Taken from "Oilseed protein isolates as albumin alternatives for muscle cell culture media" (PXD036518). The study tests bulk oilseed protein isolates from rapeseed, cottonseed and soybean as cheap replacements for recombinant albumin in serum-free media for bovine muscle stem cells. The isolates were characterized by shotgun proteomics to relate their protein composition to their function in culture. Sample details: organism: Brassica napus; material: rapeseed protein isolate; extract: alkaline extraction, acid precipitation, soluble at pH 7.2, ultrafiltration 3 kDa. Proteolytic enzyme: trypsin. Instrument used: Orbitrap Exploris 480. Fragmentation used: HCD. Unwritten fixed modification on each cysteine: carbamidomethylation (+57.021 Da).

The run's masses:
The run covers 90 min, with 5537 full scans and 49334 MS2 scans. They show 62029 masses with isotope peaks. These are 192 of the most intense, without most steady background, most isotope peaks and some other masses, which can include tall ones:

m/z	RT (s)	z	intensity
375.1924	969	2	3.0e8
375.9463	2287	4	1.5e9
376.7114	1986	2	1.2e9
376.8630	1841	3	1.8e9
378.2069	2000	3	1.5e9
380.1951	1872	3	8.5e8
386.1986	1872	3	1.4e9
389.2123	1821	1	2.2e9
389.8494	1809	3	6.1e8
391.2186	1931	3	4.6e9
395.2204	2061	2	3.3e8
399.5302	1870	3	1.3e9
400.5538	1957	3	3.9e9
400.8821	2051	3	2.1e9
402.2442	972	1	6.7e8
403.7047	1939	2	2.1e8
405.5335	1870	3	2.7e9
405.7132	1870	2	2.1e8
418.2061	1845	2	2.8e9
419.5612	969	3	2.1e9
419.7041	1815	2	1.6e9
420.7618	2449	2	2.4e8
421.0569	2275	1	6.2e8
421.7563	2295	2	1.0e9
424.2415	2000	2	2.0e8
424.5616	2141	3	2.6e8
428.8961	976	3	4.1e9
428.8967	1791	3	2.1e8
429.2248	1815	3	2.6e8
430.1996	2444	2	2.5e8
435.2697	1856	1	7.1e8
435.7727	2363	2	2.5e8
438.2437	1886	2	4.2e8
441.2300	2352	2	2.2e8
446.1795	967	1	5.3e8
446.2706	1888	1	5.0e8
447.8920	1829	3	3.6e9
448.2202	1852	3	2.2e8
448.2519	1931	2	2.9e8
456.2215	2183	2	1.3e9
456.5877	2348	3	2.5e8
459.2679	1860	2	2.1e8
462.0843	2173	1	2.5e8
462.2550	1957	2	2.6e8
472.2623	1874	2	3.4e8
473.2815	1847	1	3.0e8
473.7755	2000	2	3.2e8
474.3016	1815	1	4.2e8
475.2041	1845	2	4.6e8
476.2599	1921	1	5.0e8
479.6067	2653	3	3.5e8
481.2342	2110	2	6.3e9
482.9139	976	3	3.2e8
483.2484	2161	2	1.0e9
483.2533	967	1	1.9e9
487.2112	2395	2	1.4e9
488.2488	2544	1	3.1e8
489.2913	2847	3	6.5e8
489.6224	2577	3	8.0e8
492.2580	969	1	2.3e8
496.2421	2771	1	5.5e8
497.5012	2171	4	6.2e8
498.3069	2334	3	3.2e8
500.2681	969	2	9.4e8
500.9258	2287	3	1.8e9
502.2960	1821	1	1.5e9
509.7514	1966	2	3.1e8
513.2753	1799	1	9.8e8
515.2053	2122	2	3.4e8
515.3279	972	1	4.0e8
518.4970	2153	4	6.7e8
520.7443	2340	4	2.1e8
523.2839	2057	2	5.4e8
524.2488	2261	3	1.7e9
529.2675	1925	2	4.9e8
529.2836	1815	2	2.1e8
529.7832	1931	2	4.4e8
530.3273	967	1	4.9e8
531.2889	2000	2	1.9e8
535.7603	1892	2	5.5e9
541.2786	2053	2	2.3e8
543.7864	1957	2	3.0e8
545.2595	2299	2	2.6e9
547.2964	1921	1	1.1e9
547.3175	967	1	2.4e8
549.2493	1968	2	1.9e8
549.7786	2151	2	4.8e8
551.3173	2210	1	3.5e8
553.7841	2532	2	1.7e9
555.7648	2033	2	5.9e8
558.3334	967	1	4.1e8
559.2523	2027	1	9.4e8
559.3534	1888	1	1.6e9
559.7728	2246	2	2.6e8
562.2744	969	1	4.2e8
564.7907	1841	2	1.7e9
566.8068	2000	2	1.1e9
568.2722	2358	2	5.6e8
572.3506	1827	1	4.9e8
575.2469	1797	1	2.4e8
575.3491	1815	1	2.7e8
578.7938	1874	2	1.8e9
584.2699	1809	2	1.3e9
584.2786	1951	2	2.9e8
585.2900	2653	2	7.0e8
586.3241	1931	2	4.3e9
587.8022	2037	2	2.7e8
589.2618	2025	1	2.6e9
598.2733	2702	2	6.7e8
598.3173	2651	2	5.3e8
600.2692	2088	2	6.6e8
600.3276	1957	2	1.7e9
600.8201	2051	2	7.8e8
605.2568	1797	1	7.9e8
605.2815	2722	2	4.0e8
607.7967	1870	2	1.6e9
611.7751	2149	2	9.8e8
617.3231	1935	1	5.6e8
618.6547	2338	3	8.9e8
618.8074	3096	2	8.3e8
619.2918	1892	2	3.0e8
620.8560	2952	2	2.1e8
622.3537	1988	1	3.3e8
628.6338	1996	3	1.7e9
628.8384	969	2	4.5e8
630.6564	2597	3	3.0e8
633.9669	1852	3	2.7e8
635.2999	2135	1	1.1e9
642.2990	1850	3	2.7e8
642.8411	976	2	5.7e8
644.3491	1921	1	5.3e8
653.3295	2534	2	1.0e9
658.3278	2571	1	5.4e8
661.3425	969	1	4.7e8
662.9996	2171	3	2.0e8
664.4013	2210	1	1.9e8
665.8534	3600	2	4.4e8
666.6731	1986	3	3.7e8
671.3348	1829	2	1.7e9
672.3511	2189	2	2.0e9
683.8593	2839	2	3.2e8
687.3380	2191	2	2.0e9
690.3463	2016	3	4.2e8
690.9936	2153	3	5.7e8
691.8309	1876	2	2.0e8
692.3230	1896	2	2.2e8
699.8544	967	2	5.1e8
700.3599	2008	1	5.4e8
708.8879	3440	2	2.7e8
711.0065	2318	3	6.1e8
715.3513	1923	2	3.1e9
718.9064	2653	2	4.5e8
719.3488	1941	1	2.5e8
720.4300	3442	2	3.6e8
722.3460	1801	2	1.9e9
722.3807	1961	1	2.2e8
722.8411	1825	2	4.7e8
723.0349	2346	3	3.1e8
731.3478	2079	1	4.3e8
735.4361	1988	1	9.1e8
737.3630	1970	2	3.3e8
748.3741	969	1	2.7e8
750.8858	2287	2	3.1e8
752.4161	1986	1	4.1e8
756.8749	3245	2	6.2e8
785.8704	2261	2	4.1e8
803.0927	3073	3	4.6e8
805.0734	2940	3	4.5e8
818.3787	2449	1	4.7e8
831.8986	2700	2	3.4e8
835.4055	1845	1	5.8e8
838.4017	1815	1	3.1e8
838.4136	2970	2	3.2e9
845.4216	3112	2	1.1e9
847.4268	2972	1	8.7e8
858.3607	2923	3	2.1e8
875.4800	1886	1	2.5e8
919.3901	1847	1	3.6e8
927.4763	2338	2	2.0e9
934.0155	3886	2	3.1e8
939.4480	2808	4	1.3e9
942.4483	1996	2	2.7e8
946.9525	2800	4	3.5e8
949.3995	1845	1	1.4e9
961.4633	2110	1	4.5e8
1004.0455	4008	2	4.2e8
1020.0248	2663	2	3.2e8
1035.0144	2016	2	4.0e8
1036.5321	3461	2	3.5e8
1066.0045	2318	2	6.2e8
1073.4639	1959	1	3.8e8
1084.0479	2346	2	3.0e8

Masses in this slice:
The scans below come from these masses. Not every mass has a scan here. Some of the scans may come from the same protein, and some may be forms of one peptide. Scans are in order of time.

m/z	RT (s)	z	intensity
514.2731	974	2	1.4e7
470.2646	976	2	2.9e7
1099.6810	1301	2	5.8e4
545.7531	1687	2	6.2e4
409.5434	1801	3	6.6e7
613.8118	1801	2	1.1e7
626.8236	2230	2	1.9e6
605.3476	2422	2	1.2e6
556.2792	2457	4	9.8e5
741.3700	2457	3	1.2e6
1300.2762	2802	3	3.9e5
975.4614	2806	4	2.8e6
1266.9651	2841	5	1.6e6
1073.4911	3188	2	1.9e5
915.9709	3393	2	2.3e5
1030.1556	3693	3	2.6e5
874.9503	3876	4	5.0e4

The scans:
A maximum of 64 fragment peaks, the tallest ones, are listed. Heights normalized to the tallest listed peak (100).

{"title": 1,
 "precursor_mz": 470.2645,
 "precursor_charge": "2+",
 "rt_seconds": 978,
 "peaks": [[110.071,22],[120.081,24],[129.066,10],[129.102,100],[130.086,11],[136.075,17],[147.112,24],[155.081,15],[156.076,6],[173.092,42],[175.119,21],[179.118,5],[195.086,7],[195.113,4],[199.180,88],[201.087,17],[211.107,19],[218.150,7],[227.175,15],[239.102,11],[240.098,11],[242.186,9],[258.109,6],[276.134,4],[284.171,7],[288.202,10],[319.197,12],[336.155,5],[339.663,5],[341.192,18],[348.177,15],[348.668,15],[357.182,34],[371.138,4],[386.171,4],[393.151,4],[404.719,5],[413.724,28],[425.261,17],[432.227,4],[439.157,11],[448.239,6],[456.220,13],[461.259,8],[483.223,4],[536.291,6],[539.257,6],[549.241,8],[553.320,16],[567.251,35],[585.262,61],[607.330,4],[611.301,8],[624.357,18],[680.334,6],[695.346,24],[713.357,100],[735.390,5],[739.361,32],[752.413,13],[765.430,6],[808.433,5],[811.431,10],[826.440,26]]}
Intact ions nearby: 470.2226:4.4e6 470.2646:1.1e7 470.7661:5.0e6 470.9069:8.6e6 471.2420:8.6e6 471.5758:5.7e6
Interpreted peaks:
147.112: y1 +K
284.171: y2 +H
341.192: y3 +G
713.357: y6 +EDK
357.182: y6^2
826.440: y7 +L
413.724: y7^2
227.175: b2 +LL
129.102: y1-H2O
130.086: y1-NH3
695.346: y6-H2O
348.177: y6-H2O^2
348.668: y6-NH3^2
808.433: y7-H2O
404.719: y7-H2O^2
199.180: a2
461.259: p-H2O^2
195.086: internal-GH
110.071: H immonium
Sequences that fit:
1. LLEDKGHK, 80%
2. something unlisted, 20%
From: Uncharacterized protein (LOC100819588, I1L6E8, Glycine max), if the peptide is right
Likely interfering peptide: AEGAYETAK/2 at m/z 470.22, with b2 201.087, y2 218.150, b3 258.109, y3 319.197, y4 448.239, y5 611.301, y7 739.361

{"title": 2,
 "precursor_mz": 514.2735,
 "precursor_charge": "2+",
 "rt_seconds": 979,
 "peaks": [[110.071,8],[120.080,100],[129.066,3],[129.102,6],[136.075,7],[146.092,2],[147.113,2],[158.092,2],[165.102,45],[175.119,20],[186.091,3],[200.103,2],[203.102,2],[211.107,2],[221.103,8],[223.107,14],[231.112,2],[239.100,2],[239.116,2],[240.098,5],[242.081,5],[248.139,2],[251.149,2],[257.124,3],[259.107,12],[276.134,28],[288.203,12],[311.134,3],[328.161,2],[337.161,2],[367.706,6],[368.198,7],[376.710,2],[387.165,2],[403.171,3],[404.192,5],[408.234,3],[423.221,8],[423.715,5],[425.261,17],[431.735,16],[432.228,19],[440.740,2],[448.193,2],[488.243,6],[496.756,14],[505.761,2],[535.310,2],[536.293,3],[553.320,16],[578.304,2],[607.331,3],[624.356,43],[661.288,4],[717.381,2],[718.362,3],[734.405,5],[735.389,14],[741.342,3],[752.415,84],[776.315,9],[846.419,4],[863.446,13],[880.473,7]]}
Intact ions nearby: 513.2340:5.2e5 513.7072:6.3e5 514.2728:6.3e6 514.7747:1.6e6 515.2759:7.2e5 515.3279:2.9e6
Interpreted peaks:
175.119: y1 +R
288.203: y2 +L
425.261: y3 +H
553.320: y4 +Q
624.356: y5 +A
752.415: y6 +Q
376.710: y6^2
880.473: y7 +Q
440.740: y7^2
276.134: b2 +FQ
404.192: b3 +Q
158.092: y1-NH3
408.234: y3-NH3
535.310: y4-H2O
536.293: y4-NH3
607.331: y5-NH3
735.389: y6-NH3
368.198: y6-NH3^2
863.446: y7-NH3
432.228: y7-NH3^2
259.107: b2-NH3
387.165: b3-NH3
248.139: a2
505.761: p-NH3^2
200.103: internal-QA
251.149: internal-HL
257.124: internal-QQ
328.161: internal-QQA
337.161: internal-AQH
110.071: H immonium
120.080: F immonium
Sequences that fit:
1. FQQAQHLR, 99%
From: Napin-3 (P80208)

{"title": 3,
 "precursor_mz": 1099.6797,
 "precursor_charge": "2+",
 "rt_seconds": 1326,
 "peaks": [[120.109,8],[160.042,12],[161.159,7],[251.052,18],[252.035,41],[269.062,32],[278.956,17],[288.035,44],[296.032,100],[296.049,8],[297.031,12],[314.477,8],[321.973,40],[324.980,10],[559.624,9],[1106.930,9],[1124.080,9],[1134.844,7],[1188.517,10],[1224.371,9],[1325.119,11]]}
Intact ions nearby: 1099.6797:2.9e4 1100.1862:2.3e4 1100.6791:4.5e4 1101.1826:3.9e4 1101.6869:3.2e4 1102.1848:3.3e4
Interpreted peaks: no assignments
Sequences that fit: no confident match

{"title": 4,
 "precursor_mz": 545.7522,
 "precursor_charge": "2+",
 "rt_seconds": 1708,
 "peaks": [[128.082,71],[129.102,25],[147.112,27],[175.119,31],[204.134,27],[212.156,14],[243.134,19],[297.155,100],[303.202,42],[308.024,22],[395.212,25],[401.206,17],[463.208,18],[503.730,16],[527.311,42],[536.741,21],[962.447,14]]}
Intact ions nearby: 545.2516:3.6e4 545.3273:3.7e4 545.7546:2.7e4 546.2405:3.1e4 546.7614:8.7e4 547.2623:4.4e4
Interpreted peaks: no assignments
Sequences that fit: no confident match

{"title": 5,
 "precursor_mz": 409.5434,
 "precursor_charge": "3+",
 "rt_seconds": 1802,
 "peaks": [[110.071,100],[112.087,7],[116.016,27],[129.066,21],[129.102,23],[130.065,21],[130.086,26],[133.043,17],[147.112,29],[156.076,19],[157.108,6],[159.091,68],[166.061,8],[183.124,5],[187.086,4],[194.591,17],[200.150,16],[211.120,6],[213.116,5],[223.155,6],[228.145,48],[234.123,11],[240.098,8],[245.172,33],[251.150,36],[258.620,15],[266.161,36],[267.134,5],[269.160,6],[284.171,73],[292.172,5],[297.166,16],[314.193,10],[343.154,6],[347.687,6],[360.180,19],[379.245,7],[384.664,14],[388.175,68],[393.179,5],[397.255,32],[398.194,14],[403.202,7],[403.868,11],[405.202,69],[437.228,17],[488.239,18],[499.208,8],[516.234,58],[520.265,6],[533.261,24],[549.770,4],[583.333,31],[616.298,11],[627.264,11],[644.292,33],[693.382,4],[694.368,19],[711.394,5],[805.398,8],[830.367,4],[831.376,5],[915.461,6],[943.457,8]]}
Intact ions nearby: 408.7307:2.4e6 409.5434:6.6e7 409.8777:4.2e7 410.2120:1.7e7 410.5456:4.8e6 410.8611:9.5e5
Interpreted peaks:
147.112: y1 +K
284.171: y2 +H
397.255: y3 +L
583.333: y4 +W
292.172: y4^2
711.394: y5 +Q
228.145: b2 +RA
388.175: b3 +C
194.591: b3^2
516.234: b4 +Q
258.620: b4^2
644.292: b5 +Q
830.367: b6 +W
943.457: b7 +L
129.102: y1-H2O
130.086: y1-NH3
266.161: y2-H2O
379.245: y3-H2O
694.368: y5-NH3
347.687: y5-NH3^2
211.120: b2-NH3
499.208: b4-NH3
627.264: b5-NH3
200.150: a2
360.180: a3
488.239: a4
616.298: a5
915.461: a7
403.868: p-NH3^3
223.155: internal-LH-CO
251.150: internal-LH
437.228: internal-WLH
110.071: H immonium
112.087: R-NH3 immonium
133.043: C(cam) immonium
159.091: W immonium
831.376: b6 iso1
Sequences that fit:
1. RACQQWLHK, 99%
From: Napin-3 (P80208)

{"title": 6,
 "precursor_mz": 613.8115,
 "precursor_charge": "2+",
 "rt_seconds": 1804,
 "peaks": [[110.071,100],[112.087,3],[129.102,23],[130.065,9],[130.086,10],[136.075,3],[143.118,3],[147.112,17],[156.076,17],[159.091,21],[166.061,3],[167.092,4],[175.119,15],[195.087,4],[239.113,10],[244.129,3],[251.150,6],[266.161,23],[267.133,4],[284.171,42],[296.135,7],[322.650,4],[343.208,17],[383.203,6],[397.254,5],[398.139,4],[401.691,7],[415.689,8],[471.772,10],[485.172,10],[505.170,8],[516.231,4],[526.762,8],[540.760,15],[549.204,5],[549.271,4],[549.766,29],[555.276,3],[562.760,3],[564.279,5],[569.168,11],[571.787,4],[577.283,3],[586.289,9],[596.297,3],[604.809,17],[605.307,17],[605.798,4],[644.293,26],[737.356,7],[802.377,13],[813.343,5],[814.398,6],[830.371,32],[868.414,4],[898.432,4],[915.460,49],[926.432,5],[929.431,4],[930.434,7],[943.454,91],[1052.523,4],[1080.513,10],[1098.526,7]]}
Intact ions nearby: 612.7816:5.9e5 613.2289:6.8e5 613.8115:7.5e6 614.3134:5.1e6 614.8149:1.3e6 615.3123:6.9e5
Same neutral mass as scan 5, at another charge and at about the same time. The peaks in common include scan 5's b4, b5, b6, b7, y1, y2 and y3.
Interpreted peaks:
147.112: y1 +K
284.171: y2 +H
397.254: y3 +L
516.231: b4
644.293: b5 +Q
322.650: b5^2
830.371: b6 +W
415.689: b6^2
943.454: b7 +L
1080.513: b8 +H
540.760: b8^2
129.102: y1-H2O
130.086: y1-NH3
266.161: y2-H2O
813.343: b6-NH3
926.432: b7-NH3
802.377: a6
915.460: a7
1052.523: a8
604.809: p-H2O^2
251.150: internal-LH
110.071: H immonium
112.087: R-NH3 immonium
159.091: W immonium
605.307: p-H2O^2 iso1
Sequences that fit:
1. RACQQWLHK, 98%
From: Napin-3 (P80208)

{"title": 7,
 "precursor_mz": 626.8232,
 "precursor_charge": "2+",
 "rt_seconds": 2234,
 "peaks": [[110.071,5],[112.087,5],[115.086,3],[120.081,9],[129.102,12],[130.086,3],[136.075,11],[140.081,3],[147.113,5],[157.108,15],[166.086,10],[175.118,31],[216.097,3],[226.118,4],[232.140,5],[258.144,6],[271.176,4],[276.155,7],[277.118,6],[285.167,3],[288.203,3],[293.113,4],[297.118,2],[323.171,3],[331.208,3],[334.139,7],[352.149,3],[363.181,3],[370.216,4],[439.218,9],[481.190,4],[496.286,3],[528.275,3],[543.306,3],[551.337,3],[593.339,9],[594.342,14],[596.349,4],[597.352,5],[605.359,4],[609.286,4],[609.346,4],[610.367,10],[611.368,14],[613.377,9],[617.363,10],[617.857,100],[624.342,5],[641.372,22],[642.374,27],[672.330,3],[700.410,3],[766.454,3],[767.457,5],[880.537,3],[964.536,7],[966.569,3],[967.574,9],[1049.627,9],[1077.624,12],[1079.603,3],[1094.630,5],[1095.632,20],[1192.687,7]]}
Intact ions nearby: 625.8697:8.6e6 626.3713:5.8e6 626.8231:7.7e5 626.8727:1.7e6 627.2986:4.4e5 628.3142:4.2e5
Interpreted peaks: no assignments
Sequences that fit: unidentified

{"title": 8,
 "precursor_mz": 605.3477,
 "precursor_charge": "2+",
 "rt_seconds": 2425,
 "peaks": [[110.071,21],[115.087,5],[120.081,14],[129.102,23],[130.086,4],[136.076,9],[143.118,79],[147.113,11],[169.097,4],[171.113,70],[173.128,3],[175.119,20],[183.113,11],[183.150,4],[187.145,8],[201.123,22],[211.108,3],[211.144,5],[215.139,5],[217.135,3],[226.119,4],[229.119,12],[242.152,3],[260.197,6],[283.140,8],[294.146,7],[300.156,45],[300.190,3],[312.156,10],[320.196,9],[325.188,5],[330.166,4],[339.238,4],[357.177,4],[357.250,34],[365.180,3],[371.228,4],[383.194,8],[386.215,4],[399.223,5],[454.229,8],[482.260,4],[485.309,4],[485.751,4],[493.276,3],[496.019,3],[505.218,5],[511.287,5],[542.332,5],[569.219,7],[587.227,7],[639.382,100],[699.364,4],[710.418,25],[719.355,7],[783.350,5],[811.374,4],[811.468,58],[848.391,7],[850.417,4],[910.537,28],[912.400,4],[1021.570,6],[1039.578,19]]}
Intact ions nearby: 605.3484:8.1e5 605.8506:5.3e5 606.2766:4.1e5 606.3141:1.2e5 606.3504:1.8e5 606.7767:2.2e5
Interpreted peaks:
147.113: y1 +K
260.197: y2 +L
357.250: y3 +P
485.309: y5 +GA
542.332: y6 +G
639.382: y7 +P
320.196: y7^2
710.418: y8 +A
811.468: y9 +T
910.537: y10 +V
1039.578: y11 +E
171.113: b2 +AV
300.156: b3 +E
399.223: b4 +V
129.102: y1-H2O
130.086: y1-NH3
339.238: y3-H2O
1021.570: y11-H2O
511.287: y11-H2O^2
482.260: b5-H2O
143.118: a2
371.228: a4
169.097: internal-AP
173.128: internal-VT-CO
183.113: internal-VT-H2O
183.150: internal-PL-CO
201.123: internal-VT
211.108: internal-VE-H2O
211.144: internal-PL
226.119: internal-APG
229.119: internal-VE
283.140: internal-APGG
312.156: internal-EVT-H2O
330.166: internal-EVT
493.276: internal-PGGAPL
Sequences that fit:
1. AVEVTAPGGAPLK, 99%
From: hypothetical protein (DARMORV10_C01P03000.1, A0A816R082)

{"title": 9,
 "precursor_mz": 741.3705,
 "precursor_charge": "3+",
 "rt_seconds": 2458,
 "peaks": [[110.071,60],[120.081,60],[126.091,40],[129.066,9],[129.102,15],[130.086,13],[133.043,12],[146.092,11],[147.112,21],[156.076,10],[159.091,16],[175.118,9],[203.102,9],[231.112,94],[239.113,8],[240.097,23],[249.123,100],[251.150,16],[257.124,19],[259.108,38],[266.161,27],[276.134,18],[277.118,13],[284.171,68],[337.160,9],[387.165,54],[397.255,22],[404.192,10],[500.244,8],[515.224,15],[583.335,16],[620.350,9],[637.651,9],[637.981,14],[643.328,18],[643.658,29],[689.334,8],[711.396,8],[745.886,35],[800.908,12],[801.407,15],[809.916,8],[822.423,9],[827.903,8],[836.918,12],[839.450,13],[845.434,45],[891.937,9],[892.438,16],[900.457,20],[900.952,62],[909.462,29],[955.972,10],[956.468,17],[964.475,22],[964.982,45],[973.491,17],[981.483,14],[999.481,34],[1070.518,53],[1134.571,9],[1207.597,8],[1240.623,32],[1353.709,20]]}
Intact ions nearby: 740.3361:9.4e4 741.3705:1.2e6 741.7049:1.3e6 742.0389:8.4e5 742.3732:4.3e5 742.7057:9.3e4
Relative to scan 6, the neutral mass is about 995.48 Da heavier. Shared peaks include scan 6's y1, y2 and y3.
Interpreted peaks:
147.112: y1 +K
284.171: y2 +H
397.255: y3 +L
583.335: y4 +W
711.396: y5 +Q
839.450: y6 +Q
999.481: y7 +C
500.244: y7^2
1070.518: y8 +A
1240.623: y9 +R[+14.0157]
1353.709: y10 +L
745.886: y11^2 +H
809.916: y12^2 +Q
845.434: y13^2 +A
909.462: y14^2 +Q
973.491: y15^2 +Q
277.118: b2 +EF
129.102: y1-H2O
130.086: y1-NH3
266.161: y2-H2O
822.423: y6-NH3
801.407: y12-NH3^2
836.918: y13-NH3^2
900.952: y14-NH3^2
964.982: y15-NH3^2
259.108: b2-H2O
387.165: b3-H2O
515.224: b4-H2O
964.475: b8-H2O
1134.571: b9-H2O
249.123: a2
251.150: internal-HL
257.124: internal-QQ
276.134: internal-FQ
337.160: internal-AQH
404.192: internal-FQQ
110.071: H immonium
120.081: F immonium
133.043: C(cam) immonium
159.091: W immonium
Sequences that fit:
1. EFQQAQHLR[+14.0157]ACQQWLHK, 90%
From: Napin-3 (P80208)

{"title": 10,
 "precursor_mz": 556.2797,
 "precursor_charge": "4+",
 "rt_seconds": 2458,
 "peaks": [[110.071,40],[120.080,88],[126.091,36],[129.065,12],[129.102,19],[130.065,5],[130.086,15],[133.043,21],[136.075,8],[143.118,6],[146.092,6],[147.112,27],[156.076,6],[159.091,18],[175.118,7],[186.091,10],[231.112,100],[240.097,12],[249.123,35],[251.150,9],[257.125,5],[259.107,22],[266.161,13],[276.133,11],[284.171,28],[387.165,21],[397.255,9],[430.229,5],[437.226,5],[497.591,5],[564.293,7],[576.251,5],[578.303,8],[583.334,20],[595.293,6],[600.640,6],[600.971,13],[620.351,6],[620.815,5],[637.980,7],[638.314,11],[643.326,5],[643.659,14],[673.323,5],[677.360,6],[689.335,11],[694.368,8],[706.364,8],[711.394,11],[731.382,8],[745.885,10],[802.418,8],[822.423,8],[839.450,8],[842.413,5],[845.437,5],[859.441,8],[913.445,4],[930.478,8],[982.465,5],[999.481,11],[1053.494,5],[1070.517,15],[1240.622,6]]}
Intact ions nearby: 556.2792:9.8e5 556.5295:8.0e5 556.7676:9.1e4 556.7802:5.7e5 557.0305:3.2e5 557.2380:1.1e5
Same neutral mass as scan 9, in a different charge state and at about the same time. Recurring here: that scan's y4, y5, y6, y7, y8, y9, y11^2 and y13^2.
Interpreted peaks:
147.112: y1 +K
284.171: y2 +H
397.255: y3 +L
583.334: y4 +W
711.394: y5 +Q
839.450: y6 +Q
999.481: y7 +C
1070.517: y8 +A
1240.622: y9 +R[+14.0157]
620.815: y9^2
677.360: y10^2 +L
745.885: y11^2 +H
497.591: y11^3
845.437: y13^2 +AQ
982.465: b8
129.102: y1-H2O
130.086: y1-NH3
266.161: y2-H2O
694.368: y5-NH3
822.423: y6-NH3
1053.494: y8-NH3
259.107: b2-H2O
387.165: b3-H2O
249.123: a2
251.150: internal-HL
257.125: internal-QQ
276.133: internal-FQ
437.226: internal-WLH
110.071: H immonium
120.080: F immonium
133.043: C(cam) immonium
159.091: W immonium
Sequences that fit:
1. EFQQAQHLR[+14.0157]ACQQWLHK, 90%
From: Napin-3 (P80208)

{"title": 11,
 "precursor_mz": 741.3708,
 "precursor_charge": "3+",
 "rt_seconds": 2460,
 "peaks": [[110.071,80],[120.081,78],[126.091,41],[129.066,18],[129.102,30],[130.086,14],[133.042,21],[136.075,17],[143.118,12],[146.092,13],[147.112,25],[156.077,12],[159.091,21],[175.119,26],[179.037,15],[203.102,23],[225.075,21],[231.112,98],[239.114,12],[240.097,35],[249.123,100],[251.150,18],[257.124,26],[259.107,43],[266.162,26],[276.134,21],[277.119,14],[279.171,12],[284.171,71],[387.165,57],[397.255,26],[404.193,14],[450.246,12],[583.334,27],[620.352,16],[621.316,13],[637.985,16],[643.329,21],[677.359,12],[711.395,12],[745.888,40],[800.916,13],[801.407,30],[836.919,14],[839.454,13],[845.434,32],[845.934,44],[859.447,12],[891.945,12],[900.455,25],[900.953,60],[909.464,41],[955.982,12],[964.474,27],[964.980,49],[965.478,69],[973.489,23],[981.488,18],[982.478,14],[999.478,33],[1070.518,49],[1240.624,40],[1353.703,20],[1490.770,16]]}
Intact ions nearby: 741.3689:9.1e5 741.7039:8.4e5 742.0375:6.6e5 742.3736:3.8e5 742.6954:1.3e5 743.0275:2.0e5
Same neutral mass as scan 10, at another charge and at about the same time. The peaks in common include that scan's y5, y6, y7, y8, y9, y10^2, y11^2 and y13^2.
Interpreted peaks:
147.112: y1 +K
284.171: y2 +H
397.255: y3 +L
583.334: y4 +W
711.395: y5 +Q
839.454: y6 +Q
999.478: y7 +C
1070.518: y8 +A
1240.624: y9 +R[+14.0157]
1353.703: y10 +L
677.359: y10^2
1490.770: y11 +H
745.888: y11^2
845.434: y13^2 +AQ
909.464: y14^2 +Q
973.489: y15^2 +Q
277.119: b2 +EF
982.478: b8
129.102: y1-H2O
130.086: y1-NH3
266.162: y2-H2O
801.407: y12-NH3^2
836.919: y13-NH3^2
900.953: y14-NH3^2
964.980: y15-NH3^2
259.107: b2-H2O
387.165: b3-H2O
964.474: b8-H2O
249.123: a2
251.150: internal-HL
257.124: internal-QQ
276.134: internal-FQ
404.193: internal-FQQ
450.246: internal-AQHL
110.071: H immonium
120.081: F immonium
133.042: C(cam) immonium
159.091: W immonium
845.934: y13^2 iso1
965.478: y15-NH3^2 iso1
Sequences that fit:
1. EFQQAQHLR[+14.0157]ACQQWLHK, 90%
From: Napin-3 (P80208)

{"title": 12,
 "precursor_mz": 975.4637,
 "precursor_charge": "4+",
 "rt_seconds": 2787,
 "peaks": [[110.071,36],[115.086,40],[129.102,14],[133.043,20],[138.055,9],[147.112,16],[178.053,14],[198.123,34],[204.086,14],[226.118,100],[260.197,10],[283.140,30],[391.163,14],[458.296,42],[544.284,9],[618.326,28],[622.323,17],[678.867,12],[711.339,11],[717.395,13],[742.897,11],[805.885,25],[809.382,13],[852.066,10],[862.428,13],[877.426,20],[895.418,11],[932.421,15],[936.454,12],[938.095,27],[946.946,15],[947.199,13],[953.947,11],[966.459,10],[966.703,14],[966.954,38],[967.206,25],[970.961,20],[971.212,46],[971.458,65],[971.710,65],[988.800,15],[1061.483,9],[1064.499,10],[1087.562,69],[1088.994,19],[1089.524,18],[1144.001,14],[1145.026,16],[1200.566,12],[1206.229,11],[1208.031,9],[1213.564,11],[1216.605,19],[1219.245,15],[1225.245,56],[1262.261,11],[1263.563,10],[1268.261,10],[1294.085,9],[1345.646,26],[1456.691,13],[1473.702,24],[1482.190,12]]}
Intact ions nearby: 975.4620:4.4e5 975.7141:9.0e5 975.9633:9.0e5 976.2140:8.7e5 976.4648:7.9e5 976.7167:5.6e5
Interpreted peaks:
147.112: y1 +K
260.197: y2 +L
458.296: y4 +PT
618.326: y5 +C
717.395: y6 +V
877.426: y7 +C
1087.562: y9 +PL
544.284: y9^2
1216.605: y10 +E
1345.646: y11 +E
1473.702: y12 +Q
805.885: y13^2 +H
862.428: y14^2 +L
1144.001: y18^2
1208.031: y19^2 +Q
1482.190: y24^2
936.454: b9
622.323: b12^2 +PPL
678.867: b13^2 +L
742.897: b14^2 +Q
966.954: b17^2 +QCC
1145.026: b20^2 +NEL
1213.564: b21^2 +H
809.382: b21^3
852.066: b22^3 +Q
938.095: b24^3 +EE
1061.483: b27^3 +PLC
129.102: y1-H2O
1456.691: y12-NH3
1263.563: y20-NH3^2
970.961: p-H2O^4
971.212: p-NH3^4
198.123: internal-PQ-CO
226.118: internal-PQ
283.140: internal-GPQ
110.071: H immonium
133.043: C(cam) immonium
971.458: p-NH3^4 iso1
971.710: p-NH3^4 iso2
Sequences that fit:
1. SGPQGPQQRPPLLQQCCNELHQEEPLCVCPTLK, 99%
From: Napin-3 (P80208)

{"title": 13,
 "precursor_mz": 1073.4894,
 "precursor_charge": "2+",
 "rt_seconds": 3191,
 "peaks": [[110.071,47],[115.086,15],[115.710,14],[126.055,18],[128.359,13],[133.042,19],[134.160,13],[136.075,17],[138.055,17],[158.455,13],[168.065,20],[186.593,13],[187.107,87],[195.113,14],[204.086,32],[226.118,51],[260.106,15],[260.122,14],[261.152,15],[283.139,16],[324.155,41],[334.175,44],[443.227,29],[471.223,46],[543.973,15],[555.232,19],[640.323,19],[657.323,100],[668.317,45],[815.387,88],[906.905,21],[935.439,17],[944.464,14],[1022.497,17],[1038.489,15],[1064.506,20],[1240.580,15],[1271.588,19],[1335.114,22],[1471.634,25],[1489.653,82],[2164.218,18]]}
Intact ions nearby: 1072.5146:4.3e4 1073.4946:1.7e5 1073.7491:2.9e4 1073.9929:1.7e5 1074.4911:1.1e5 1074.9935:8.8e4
Interpreted peaks:
187.107: y2 +PA
334.175: y3 +F
657.323: y6 +PPE
555.232: b5
668.317: b6 +L
815.387: b7 +F
1489.653: b13
906.905: b16^2 +PPE
1471.634: b13-H2O
640.323: a6
195.113: internal-PP
226.118: internal-PQ
324.155: internal-PPE
471.223: internal-PPEF
110.071: H immonium
133.042: C(cam) immonium
Sequences that fit:
1. ISGCHLFPQSTTCPPEFPA, 90%
From: hypothetical protein (BnaA02g13300D, A0A078FI89)

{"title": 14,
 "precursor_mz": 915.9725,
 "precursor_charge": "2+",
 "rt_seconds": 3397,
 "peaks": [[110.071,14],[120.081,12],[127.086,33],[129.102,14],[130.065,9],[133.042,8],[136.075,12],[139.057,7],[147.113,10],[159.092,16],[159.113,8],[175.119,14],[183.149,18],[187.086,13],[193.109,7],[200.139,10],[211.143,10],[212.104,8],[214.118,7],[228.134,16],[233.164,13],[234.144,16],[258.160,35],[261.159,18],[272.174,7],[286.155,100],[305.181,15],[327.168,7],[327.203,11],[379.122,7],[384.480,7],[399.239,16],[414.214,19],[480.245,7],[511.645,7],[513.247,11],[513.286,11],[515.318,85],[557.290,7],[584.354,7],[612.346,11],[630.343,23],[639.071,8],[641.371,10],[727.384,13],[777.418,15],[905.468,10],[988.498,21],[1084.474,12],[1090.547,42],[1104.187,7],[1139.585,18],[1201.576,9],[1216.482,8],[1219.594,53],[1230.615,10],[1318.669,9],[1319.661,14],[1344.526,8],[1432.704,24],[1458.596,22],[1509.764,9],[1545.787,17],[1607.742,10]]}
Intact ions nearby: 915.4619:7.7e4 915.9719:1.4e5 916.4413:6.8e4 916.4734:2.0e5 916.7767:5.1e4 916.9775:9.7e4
Interpreted peaks:
147.113: y1 +K
234.144: y2 +S
305.181: y3 +A
515.318: y5 +PI
630.343: y6 +D
777.418: y7 +F
905.468: y8 +Q
1090.547: y10 +GQ
1219.594: y11 +E
1318.669: y12 +V
1432.704: y13 +N
1545.787: y14 +L
286.155: b2 +VW
399.239: b3 +L
513.286: b4 +N
612.346: b5 +V
129.102: y1-H2O
258.160: a2
584.354: a5
183.149: internal-PI-CO
200.139: internal-LN-CO
211.143: internal-PI
214.118: internal-NV
228.134: internal-LN
327.203: internal-LNV
414.214: internal-WLN
120.081: F immonium
159.092: W immonium
Sequences that fit:
1. VWLNVEGQQFDPIASK, 99%
From: glutathione transferase (BnaAnng37730D, A0A078JVB3)

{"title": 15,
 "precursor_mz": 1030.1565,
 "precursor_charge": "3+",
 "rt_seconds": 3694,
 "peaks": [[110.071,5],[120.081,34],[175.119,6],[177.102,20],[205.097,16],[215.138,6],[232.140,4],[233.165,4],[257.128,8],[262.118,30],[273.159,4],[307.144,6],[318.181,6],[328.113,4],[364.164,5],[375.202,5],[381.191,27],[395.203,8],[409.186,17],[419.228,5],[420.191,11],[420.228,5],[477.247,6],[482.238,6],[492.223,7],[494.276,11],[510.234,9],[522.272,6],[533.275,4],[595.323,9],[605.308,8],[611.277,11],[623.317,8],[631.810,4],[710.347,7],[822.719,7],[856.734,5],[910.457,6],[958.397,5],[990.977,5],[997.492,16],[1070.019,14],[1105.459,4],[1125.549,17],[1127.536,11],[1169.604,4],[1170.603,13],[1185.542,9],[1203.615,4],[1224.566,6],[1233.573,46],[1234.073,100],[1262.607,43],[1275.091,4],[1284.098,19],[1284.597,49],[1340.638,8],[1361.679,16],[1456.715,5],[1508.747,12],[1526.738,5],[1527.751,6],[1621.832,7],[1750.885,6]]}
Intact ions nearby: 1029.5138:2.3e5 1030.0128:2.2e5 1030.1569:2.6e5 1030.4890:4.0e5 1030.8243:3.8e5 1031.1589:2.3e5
Interpreted peaks:
175.119: y1 +R
395.203: y3 +GY
611.277: y5 +SE
710.347: y6 +V
910.457: y8 +SI
997.492: y9 +S
1125.549: y10 +Q
1262.607: y11 +H
631.810: y11^2
1361.679: y12 +V
1508.747: y13 +F
1621.832: y14 +L
1750.885: y15 +E
990.977: y17^2 +TE
1070.019: y19^2 +GT
1127.536: y20^2 +D
1233.573: y22^2 +PD
1284.098: y23^2 +T
1340.638: y24^2 +I
205.097: b2 +GF
262.118: b3 +G
409.186: b4 +F
522.272: b5 +I
623.317: b6 +T
1224.566: y22-H2O^2
1275.091: y23-H2O^2
605.308: b6-H2O
177.102: a2
381.191: a4
494.276: a5
595.323: a6
215.138: internal-IT
318.181: internal-GFI
328.113: internal-PDD
419.228: internal-GFIT
110.071: H immonium
120.081: F immonium
1234.073: y22^2 iso1
1284.597: y23^2 iso1
Sequences that fit:
1. GFGFITPDDGTTEELFVHQSSIVSEGYR, 99%
From: hypothetical protein (DARMORV10_C01P03000.1, A0A816R082)

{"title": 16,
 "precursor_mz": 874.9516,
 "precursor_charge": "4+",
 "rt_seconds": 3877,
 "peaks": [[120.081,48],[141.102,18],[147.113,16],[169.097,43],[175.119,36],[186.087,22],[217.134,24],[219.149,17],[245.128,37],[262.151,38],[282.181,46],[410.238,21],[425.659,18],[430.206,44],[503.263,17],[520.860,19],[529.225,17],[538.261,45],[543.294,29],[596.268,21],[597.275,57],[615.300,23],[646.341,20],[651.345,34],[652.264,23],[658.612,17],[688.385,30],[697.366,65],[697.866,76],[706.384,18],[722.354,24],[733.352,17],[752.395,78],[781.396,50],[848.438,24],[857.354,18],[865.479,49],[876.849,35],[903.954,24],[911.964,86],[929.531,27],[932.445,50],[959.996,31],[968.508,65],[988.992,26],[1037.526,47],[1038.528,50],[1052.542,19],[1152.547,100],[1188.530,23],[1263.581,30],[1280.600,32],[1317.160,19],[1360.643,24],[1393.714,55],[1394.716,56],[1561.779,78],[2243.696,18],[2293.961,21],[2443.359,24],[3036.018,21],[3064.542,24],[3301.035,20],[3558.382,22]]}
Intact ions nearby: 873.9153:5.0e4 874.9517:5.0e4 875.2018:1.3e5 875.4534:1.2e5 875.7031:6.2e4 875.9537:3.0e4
Interpreted peaks:
175.119: y1 +R
262.151: y2 +S
538.261: y4 +FE
651.345: y5 +L
752.395: y6 +T
865.479: y7 +L
1037.526: y9 +GD
1152.547: y10 +D
1280.600: y11 +Q
1561.779: y14 +PAL
781.396: y14^2
722.354: b7
1393.714: b13
697.366: b13^2
911.964: b17^2
968.508: b18^2 +I
1052.542: b20^2 +PA
245.128: y2-NH3
848.438: y7-NH3
1263.581: y11-NH3
959.996: b18-NH3^2
141.102: internal-PA-CO
169.097: internal-PA
186.087: internal-GQ
282.181: internal-IPA
410.238: internal-QIPA
430.206: internal-PFGQ
543.294: internal-PFGQI
120.081: F immonium
697.866: b13^2 iso1
1038.528: y9 iso1
1394.716: b13 iso1
Sequences that fit:
1. AGAHKQEPFLSLNPFGQIPALQDGDLTLFESR, 90%
From: glutathione transferase (BnaAnng37730D, A0A078JVB3)

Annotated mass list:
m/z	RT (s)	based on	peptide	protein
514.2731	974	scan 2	FQQAQHLR	Napin-3 (P80208)
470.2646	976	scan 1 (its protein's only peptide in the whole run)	LLEDKGHK (uncertain)	Uncharacterized protein (I1L6E8), if the peptide is right (rests on one peptide)
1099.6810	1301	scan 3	unlabelled	-
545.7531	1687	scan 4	unlabelled	-
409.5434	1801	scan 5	RACQQWLHK	Napin-3 (P80208)
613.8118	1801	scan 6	RACQQWLHK	Napin-3 (P80208)
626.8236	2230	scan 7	unlabelled	-
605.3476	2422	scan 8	AVEVTAPGGAPLK	hypothetical protein (A0A816R082)
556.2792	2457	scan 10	EFQQAQHLR[+14.0157]ACQQWLHK	Napin-3 (P80208)
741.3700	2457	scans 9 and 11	EFQQAQHLR[+14.0157]ACQQWLHK	Napin-3 (P80208)
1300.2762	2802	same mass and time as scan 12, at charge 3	SGPQGPQQRPPLLQQCCNELHQEEPLCVCPTLK	Napin-3 (P80208)
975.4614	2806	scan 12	SGPQGPQQRPPLLQQCCNELHQEEPLCVCPTLK	Napin-3 (P80208)
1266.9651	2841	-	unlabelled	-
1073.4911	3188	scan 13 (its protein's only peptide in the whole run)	ISGCHLFPQSTTCPPEFPA	hypothetical protein (A0A078FI89) (rests on one peptide)
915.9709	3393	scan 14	VWLNVEGQQFDPIASK	glutathione transferase (A0A078JVB3)
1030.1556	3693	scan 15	GFGFITPDDGTTEELFVHQSSIVSEGYR	hypothetical protein (A0A816R082)
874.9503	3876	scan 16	AGAHKQEPFLSLNPFGQIPALQDGDLTLFESR	glutathione transferase (A0A078JVB3)

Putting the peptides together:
- Scans 2, 5, 6, 9, 10, 11 and 12: 4 peptides of Napin-3 (P80208). These scans cover residues 13-29 and 36-68 of its 125 residues.
- Scans 8 and 15: 2 peptides of hypothetical protein (DARMORV10_C01P03000.1, A0A816R082). These scans cover residues 23-50 and 72-84 of its 280 residues.
- Scans 14 and 16: 2 peptides of glutathione transferase (BnaAnng37730D, A0A078JVB3). These scans cover residues 87-118 and 149-164 of its 264 residues.